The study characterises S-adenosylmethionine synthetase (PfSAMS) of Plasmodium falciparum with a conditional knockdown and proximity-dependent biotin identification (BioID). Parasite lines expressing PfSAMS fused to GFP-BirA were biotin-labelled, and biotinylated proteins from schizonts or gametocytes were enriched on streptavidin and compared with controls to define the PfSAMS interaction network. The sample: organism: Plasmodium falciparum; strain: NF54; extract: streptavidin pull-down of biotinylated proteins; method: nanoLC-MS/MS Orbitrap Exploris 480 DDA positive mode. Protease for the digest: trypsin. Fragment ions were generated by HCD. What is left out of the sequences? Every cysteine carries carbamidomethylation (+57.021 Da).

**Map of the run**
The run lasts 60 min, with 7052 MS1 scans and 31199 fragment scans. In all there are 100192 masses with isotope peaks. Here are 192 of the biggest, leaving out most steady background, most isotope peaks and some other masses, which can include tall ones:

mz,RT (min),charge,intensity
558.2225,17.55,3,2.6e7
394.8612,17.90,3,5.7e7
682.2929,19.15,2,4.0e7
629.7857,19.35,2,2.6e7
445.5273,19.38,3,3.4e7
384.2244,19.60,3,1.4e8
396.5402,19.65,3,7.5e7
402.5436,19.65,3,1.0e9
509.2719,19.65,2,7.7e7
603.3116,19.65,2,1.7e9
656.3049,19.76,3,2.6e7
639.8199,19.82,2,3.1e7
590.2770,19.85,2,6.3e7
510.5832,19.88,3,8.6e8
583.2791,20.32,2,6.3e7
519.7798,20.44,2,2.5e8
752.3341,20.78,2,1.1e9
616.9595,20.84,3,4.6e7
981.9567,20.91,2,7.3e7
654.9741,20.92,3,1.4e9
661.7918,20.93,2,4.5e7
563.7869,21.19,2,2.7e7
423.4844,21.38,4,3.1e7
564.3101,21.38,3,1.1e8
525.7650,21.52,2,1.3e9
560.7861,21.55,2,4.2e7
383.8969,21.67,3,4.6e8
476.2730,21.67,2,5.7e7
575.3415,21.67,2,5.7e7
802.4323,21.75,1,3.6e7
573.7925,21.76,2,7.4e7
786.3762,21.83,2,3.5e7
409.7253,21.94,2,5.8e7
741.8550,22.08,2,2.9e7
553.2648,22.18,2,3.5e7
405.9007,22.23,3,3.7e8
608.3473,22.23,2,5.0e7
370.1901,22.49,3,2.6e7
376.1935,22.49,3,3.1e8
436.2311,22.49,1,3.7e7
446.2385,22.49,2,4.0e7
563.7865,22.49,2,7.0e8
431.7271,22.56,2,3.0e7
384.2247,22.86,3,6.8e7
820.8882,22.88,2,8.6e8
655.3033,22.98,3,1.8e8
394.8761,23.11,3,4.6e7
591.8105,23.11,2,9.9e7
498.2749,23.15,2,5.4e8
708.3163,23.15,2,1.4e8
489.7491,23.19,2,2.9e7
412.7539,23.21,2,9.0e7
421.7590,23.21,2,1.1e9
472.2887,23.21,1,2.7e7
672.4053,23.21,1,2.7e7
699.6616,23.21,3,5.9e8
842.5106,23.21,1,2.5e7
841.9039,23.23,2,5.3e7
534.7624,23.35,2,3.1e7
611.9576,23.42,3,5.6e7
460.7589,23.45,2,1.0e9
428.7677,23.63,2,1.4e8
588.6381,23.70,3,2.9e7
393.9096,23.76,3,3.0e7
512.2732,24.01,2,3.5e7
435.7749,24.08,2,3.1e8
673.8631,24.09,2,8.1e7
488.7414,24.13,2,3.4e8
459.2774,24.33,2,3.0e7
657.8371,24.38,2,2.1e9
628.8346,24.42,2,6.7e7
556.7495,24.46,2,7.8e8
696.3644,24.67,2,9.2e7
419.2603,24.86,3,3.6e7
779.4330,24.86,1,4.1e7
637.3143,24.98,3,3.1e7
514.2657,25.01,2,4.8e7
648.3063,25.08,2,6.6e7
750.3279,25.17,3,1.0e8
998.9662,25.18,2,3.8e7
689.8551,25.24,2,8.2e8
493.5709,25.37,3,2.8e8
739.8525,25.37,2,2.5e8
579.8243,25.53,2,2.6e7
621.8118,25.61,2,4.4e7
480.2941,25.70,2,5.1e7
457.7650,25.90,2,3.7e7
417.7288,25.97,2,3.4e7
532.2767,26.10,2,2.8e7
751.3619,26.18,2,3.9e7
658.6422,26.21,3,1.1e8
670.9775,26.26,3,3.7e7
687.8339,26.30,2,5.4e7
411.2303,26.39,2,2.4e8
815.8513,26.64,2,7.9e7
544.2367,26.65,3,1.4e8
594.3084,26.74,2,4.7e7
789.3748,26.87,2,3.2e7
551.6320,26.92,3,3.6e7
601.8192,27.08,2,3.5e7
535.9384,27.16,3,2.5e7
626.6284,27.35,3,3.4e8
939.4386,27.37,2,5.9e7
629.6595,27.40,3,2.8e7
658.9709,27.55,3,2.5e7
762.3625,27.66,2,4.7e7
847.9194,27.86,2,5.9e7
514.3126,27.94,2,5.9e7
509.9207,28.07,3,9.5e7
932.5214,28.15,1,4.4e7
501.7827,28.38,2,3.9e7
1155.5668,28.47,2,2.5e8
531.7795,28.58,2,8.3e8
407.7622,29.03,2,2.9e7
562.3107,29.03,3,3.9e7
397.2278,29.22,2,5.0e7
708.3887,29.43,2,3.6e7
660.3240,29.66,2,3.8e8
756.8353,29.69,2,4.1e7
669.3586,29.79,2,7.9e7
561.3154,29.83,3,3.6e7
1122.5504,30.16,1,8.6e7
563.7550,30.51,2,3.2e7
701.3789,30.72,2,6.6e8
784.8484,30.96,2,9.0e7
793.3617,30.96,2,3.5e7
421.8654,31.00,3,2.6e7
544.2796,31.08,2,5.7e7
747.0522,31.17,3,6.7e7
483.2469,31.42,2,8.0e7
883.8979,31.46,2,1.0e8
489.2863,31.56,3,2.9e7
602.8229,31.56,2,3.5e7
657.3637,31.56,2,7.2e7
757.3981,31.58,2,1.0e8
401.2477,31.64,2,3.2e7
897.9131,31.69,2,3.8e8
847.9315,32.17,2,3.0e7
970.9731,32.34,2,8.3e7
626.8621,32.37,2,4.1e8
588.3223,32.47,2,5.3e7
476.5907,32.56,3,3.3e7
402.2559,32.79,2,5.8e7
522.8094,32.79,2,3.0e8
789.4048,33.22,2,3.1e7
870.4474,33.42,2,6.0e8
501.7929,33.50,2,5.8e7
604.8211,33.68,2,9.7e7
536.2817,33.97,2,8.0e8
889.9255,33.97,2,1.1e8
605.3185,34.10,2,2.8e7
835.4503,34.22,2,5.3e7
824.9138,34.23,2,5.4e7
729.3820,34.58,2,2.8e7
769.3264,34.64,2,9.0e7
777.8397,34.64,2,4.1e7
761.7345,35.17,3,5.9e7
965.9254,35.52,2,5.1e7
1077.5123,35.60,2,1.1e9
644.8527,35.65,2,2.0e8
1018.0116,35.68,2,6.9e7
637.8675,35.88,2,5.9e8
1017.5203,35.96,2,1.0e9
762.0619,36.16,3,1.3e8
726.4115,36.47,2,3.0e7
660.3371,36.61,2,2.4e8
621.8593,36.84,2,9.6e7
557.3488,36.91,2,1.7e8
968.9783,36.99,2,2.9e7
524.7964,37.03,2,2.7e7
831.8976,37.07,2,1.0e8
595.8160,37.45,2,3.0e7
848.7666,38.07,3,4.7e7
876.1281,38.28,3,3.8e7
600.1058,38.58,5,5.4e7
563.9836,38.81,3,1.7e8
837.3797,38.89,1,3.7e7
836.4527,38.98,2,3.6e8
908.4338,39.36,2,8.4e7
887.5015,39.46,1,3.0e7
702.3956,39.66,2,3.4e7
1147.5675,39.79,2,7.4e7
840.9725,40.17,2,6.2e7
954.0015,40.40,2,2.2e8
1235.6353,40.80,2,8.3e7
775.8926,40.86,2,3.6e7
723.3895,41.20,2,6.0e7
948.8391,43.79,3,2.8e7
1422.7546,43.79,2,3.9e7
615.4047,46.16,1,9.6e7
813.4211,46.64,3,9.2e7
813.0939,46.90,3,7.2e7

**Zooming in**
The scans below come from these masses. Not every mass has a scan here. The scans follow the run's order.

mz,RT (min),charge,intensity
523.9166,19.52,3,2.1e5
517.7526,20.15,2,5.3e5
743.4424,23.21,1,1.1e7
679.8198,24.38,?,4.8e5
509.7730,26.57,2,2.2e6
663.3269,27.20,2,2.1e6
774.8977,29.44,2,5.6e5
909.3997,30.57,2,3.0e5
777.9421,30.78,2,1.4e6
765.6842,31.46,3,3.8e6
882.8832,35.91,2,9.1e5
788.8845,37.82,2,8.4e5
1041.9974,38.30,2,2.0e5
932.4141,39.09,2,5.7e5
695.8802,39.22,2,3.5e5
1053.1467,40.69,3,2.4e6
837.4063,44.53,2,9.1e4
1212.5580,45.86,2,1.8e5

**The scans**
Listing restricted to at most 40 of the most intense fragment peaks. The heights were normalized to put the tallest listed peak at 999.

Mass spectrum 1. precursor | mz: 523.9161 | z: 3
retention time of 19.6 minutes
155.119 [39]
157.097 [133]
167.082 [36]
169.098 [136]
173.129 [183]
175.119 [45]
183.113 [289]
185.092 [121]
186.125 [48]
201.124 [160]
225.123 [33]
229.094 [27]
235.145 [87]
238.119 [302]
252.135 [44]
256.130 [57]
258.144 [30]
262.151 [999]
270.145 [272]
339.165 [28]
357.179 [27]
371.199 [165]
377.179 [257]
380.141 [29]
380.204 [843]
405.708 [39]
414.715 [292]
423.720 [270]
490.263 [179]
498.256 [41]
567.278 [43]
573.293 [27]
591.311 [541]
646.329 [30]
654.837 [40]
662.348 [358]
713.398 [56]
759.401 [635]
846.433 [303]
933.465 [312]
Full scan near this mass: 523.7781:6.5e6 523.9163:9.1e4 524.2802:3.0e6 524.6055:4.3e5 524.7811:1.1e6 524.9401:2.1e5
Peptide matches: no peptide assigned

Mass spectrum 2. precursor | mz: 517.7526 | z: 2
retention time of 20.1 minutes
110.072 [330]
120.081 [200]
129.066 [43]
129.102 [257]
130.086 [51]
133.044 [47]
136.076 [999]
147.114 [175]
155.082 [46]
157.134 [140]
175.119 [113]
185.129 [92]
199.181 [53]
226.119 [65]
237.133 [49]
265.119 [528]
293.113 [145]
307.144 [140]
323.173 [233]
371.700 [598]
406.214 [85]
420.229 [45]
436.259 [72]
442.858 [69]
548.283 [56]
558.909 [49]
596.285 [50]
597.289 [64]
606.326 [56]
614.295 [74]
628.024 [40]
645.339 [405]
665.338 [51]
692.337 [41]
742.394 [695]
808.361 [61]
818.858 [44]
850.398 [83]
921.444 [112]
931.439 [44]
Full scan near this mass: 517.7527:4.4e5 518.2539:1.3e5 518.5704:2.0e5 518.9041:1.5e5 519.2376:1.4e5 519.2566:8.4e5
Peptide matches:
* YEPPQICK | 99%
Explained peaks: y1-H2O 129.102, y1-NH3 130.086, C(cam) immonium 133.044, Y immonium 136.076, y1 147.114, internal PQ 226.119, a2 265.119, b2 293.113, y2 307.144, y5++ 323.173, y6++ 371.700, y3 420.229, internal PPQI 436.259, y4 548.283, internal PPQIC 596.285, y5 645.339, y6 742.394

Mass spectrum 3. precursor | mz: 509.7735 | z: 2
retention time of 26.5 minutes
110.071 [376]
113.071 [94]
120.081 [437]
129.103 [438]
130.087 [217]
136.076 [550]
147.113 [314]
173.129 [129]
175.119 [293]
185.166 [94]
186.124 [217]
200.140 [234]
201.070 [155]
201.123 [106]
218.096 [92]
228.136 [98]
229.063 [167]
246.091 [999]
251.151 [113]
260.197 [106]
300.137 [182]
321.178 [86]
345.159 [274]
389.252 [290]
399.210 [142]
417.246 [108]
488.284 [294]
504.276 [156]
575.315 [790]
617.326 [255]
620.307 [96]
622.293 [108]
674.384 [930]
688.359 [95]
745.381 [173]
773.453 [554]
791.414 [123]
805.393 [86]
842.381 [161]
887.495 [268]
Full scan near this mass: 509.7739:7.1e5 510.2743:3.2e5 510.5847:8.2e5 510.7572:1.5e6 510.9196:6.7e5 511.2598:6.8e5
Peptide matches:
* MNVVADITR | 99%
Explained peaks: y1 175.119, a2 218.096, b2-NH3 229.063, b2 246.091, b3 345.159, y3 389.252, y4 504.276, y5 575.315, y6 674.384, y7 773.453, y8 887.495

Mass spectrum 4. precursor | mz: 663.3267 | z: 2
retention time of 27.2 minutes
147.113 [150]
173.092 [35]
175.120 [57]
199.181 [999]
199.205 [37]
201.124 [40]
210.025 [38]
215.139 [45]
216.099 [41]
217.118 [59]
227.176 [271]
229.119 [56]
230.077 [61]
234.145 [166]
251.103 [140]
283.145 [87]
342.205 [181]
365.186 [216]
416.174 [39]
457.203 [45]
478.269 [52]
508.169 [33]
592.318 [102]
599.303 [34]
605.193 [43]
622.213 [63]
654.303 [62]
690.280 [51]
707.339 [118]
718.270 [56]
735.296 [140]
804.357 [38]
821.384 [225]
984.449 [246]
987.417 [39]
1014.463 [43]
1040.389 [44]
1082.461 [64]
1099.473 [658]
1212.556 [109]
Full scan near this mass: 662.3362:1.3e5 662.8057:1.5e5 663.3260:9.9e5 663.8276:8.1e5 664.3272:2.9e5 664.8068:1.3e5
Peptide matches:
* LLDYNDNIMSK | 99%
Explained peaks: y1 147.113, a2 199.181, internal LD-CO 201.124, y2-NH3 217.118, b2 227.176, internal LD 229.119, internal ND 230.077, y2 234.145, b3 342.205, y3 365.186, internal NDNI 457.203, y4 478.269, internal DYND 508.169, y5 592.318, y6 707.339, y7-NH3 804.357, y7 821.384, y8 984.449, y9 1099.473, y10 1212.556

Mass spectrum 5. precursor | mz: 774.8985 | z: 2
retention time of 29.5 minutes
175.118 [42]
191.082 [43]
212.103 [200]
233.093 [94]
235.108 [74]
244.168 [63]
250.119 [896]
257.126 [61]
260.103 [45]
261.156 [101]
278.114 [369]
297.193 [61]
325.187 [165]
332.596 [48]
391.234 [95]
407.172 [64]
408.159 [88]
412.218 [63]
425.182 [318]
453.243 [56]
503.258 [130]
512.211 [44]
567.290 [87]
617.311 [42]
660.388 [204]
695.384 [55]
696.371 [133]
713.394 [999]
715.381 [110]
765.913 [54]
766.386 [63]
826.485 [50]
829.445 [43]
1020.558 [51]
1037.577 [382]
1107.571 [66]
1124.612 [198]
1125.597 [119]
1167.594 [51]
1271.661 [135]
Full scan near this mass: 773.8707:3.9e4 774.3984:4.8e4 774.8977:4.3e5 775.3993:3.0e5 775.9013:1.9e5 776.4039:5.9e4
Peptide matches:
* NYFSPNIPLNQNK | 99%
Explained peaks: internal PN 212.103, internal FS 235.108, a2 250.119, b2-H2O 260.103, y2 261.156, b2 278.114, internal PNI 325.187, b3-H2O 407.172, b3-NH3 408.159, internal SPNI 412.218, b3 425.182, internal PLNQ 453.243, y4 503.258, b4 512.211, internal PLNQN 567.290, y6-NH3 696.371, y6 713.394, parent-NH3++ 766.386, y7 826.485, y9-NH3 1020.558, y9 1037.577, y10-NH3 1107.571, y10 1124.612, y11 1271.661

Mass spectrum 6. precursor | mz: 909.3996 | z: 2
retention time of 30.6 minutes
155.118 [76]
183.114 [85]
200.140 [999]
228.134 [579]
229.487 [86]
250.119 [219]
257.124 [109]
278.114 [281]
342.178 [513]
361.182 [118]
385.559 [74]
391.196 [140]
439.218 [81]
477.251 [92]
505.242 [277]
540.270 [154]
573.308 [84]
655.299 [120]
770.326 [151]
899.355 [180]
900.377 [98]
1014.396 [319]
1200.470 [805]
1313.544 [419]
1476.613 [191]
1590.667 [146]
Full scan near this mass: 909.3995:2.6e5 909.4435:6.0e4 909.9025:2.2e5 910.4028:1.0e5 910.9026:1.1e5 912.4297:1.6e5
Peptide matches:
* NINYIWDEDDTYEK | 99%
Explained peaks: a2 200.140, b2 228.134, internal NY-CO 250.119, internal NY 278.114, b3 342.178, internal INY 391.196, y3 439.218, b4 505.242, y4 540.270, y5 655.299, y6 770.326, y7 899.355, parent-H2O++ 900.377, y8 1014.396, y9 1200.470, y10 1313.544, y11 1476.613, y12 1590.667

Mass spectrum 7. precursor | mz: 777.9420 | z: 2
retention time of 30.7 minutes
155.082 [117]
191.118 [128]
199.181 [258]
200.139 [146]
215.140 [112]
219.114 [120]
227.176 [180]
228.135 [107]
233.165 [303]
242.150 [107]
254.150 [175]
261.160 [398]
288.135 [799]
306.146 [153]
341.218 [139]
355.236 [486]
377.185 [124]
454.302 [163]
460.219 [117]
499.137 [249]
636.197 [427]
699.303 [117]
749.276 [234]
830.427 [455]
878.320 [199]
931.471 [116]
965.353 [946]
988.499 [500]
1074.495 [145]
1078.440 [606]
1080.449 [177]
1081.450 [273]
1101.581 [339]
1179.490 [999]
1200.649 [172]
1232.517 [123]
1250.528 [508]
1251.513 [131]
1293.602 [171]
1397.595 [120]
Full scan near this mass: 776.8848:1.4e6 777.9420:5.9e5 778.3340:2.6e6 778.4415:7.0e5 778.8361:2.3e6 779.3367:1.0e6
Peptide matches:
* IIQVLGTPTEDQLK | 90%
Explained peaks: a2 199.181, b2 227.176, internal IQV 341.218, b3 355.236, b4 454.302, y7 830.427, y8 931.471, y9 988.499, y10 1101.581, y11 1200.649

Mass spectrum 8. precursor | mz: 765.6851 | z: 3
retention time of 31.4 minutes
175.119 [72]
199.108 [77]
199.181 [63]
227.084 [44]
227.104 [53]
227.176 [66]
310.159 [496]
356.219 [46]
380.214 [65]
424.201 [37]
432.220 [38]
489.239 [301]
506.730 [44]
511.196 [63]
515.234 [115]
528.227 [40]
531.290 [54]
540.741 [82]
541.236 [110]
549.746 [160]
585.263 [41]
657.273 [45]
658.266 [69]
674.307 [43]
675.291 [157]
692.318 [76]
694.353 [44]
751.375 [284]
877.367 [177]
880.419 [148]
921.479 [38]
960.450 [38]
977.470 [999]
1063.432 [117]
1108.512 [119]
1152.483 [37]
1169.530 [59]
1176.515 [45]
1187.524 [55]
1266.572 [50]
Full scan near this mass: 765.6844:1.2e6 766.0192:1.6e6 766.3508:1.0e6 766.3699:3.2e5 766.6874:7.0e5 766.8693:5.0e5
Peptide matches:
* QHDFFK[+226.0776]SAMPEGYVQER | 90%
Explained peaks: y1 175.119, internal PE-CO 199.108, internal PE 227.104, y3 432.220, y8++ 489.239, b4-NH3 511.196, b6++ 515.234, y4 531.290, b7-H2O++ 549.746, b8-H2O++ 585.263, b5-H2O 657.273, b5-NH3 658.266, b5 675.291, y5 694.353, y6 751.375, y7 880.419, y8-NH3 960.450, y8 977.470, y9 1108.512, b8-H2O 1169.530, b8 1187.524, y11 1266.572

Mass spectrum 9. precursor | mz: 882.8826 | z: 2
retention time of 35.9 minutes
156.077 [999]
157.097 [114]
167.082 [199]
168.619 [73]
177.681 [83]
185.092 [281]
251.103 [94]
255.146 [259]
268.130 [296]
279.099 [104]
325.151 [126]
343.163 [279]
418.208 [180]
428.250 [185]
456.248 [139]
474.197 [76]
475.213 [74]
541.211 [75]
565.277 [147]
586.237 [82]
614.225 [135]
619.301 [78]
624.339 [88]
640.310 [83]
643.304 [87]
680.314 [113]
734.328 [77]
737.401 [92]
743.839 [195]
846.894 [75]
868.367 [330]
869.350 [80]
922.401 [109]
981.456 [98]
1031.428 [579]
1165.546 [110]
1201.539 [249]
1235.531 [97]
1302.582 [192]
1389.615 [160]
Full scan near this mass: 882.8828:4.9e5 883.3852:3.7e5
Peptide matches:
* YDPSTGIYGMDFYVH | 99%
Explained peaks: y1 156.077, internal PS-CO 157.097, internal PS-H2O 167.082, internal PS 185.092, a2 251.103, y2 255.146, b2 279.099, internal PSTG 343.163, y3 418.208, internal PSTGI 456.248, y4 565.277, b7 734.328, y13++ 743.839, y7 868.367, y8 1031.428, y10 1201.539, y11 1302.582, y12 1389.615

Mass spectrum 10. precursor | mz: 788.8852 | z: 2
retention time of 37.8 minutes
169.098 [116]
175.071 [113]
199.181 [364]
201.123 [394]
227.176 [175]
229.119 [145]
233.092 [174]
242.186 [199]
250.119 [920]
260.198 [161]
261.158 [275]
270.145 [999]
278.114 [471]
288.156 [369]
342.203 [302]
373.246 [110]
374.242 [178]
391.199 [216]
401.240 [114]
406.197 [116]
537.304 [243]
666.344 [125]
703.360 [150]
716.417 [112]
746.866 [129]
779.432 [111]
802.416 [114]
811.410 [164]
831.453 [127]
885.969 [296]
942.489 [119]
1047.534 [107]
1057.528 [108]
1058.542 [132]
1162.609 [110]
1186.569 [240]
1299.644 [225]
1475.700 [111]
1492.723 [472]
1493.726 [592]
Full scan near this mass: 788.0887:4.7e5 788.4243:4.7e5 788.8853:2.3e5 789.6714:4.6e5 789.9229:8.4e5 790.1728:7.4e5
Peptide matches:
* NYLEDYLEYINK | 99%
Explained peaks: a2 250.119, y2 261.158, b2 278.114, y3 374.242, b3 391.199, internal YLE 406.197, y4 537.304, y5 666.344, y6 779.432, y7 942.489, y8 1057.528, y9 1186.569, y10 1299.644
Further peaks fit a co-eluting peptide: SSLIIDIKPYGENTDLDEVLK/3 at m/z 788.09, with b2 175.071, y2 260.198, b3 288.156, b4 401.240, y6 716.417, y7 831.453, y13 1492.723

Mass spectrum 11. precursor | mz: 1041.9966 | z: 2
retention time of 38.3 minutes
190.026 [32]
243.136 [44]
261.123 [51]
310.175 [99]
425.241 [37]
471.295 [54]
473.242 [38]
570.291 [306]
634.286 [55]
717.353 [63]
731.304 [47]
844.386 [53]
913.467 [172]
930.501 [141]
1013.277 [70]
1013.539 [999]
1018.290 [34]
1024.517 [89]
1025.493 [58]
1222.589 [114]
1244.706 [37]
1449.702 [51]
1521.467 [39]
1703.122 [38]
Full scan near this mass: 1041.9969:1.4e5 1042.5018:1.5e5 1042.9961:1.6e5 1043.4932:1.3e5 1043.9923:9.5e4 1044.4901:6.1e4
Peptide matches:
* LENNYNIYDNLFPYYK | 90%
Explained peaks: b2 243.136, y2 310.175, y3 473.242, y4 570.291, b5 634.286, y5 717.353, b6-NH3 731.304, b7-NH3 844.386, y9 1222.589, y11 1449.702

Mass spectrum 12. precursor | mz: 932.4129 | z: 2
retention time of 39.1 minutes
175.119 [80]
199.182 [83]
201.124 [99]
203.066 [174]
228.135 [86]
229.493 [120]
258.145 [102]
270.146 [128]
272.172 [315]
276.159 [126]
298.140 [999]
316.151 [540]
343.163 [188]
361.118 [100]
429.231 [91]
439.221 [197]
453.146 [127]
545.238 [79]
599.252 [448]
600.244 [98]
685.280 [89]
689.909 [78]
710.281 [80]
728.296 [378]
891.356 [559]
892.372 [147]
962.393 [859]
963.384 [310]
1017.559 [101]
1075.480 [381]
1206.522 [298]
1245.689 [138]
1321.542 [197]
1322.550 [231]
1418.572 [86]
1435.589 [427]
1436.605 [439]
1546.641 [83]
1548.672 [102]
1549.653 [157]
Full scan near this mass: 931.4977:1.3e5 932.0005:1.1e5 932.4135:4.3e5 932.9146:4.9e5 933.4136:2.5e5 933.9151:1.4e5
Peptide matches:
* DSLLNDMLAYECYEK | 99%
Explained peaks: internal SL 201.124, b2 203.066, internal LN 228.135, y2-H2O 258.145, y2 276.159, b3-H2O 298.140, b3 316.151, internal LND 343.163, internal NDM 361.118, b4 429.231, y3 439.221, internal YEC 453.146, y4 599.252, y5-H2O 710.281, y5 728.296, y6 891.356, y7 962.393, y8 1075.480, y9 1206.522, y10 1321.542, y10 isotope 1322.550, y11-NH3 1418.572, y11 1435.589, y12 1548.672

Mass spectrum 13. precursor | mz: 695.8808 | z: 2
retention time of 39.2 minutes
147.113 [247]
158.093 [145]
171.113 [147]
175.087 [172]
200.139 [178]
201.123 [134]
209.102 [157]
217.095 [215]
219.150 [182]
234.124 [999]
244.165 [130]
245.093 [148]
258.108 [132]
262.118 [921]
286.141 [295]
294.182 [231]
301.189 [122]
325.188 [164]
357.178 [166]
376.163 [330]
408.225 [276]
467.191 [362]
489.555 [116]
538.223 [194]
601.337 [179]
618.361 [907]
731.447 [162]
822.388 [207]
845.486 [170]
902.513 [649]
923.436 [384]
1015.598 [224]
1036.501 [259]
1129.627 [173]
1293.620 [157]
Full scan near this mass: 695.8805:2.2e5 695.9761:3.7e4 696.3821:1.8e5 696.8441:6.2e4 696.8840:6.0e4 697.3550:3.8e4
Peptide matches:
* NFNLGNLPLNFK | 99%
Explained peaks: y1 147.113, internal LG 171.113, a2 234.124, b2-NH3 245.093, b2 262.118, y2 294.182, internal NLP 325.188, b3 376.163, y3 408.225, y5-NH3 601.337, y5 618.361, y6 731.447, y7 845.486, y8 902.513, y9 1015.598, y10 1129.627

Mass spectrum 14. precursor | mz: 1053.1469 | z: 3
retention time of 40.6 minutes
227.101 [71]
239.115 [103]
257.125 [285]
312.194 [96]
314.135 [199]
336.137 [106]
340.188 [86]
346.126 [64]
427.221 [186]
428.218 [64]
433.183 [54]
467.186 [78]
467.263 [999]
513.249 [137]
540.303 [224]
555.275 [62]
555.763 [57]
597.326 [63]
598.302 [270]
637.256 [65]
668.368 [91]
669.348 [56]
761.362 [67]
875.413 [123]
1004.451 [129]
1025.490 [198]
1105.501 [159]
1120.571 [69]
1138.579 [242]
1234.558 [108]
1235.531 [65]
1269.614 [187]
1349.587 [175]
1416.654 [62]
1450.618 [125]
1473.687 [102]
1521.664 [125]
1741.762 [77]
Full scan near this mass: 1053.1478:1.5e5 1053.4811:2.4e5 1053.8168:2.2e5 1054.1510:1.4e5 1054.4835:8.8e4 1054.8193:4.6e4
Peptide matches: unassigned

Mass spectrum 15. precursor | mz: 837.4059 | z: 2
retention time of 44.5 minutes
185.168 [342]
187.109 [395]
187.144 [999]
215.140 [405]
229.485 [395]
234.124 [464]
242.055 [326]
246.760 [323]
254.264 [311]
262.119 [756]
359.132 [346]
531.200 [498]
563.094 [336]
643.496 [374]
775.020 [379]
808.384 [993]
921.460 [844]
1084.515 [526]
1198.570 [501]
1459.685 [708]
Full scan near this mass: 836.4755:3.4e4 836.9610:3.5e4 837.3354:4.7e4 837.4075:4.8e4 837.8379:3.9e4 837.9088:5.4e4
Peptide matches:
* TIFNNYIMELMER | 90%
Explained peaks: a2 187.144, b2 215.140, internal FN-CO 234.124, internal FN 262.119, y6 808.384, y7 921.460, y8 1084.515, y9 1198.570, y11 1459.685

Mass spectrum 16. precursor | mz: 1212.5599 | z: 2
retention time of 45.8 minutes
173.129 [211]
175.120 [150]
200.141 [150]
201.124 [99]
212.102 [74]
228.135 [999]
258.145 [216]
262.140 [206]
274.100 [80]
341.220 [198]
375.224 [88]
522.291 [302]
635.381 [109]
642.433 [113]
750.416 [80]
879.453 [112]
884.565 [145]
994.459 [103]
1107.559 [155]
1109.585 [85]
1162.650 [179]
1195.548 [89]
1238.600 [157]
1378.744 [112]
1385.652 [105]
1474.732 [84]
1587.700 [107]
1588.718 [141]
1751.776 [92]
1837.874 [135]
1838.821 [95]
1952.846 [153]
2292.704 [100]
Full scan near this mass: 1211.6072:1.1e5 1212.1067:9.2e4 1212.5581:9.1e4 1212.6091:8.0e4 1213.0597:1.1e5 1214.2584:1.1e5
Peptide matches:
* INIMDSYDSFMLDEDIFIDK | 99%
Explained peaks: a2 200.141, b2 228.135, y2 262.140, b3 341.220, y3 375.224, y4 522.291, y5 635.381, y6 750.416, y7 879.453, y8 994.459, y9 1107.559, y10 1238.600, y11 1385.652, y13 1587.700, y16 1952.846

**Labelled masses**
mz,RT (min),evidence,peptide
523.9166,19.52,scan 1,unknown
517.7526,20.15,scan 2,YEPPQICK
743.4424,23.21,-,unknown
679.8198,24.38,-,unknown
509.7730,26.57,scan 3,MNVVADITR
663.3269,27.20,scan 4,LLDYNDNIMSK
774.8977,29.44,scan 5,NYFSPNIPLNQNK
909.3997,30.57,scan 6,NINYIWDEDDTYEK
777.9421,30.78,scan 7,IIQVLGTPTEDQLK
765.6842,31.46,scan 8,QHDFFK[+226.0776]SAMPEGYVQER
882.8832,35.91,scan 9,YDPSTGIYGMDFYVH
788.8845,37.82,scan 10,NYLEDYLEYINK
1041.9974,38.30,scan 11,LENNYNIYDNLFPYYK
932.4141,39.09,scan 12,DSLLNDMLAYECYEK
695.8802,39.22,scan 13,NFNLGNLPLNFK
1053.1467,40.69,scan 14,unknown
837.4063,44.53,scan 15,TIFNNYIMELMER
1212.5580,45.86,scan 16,INIMDSYDSFMLDEDIFIDK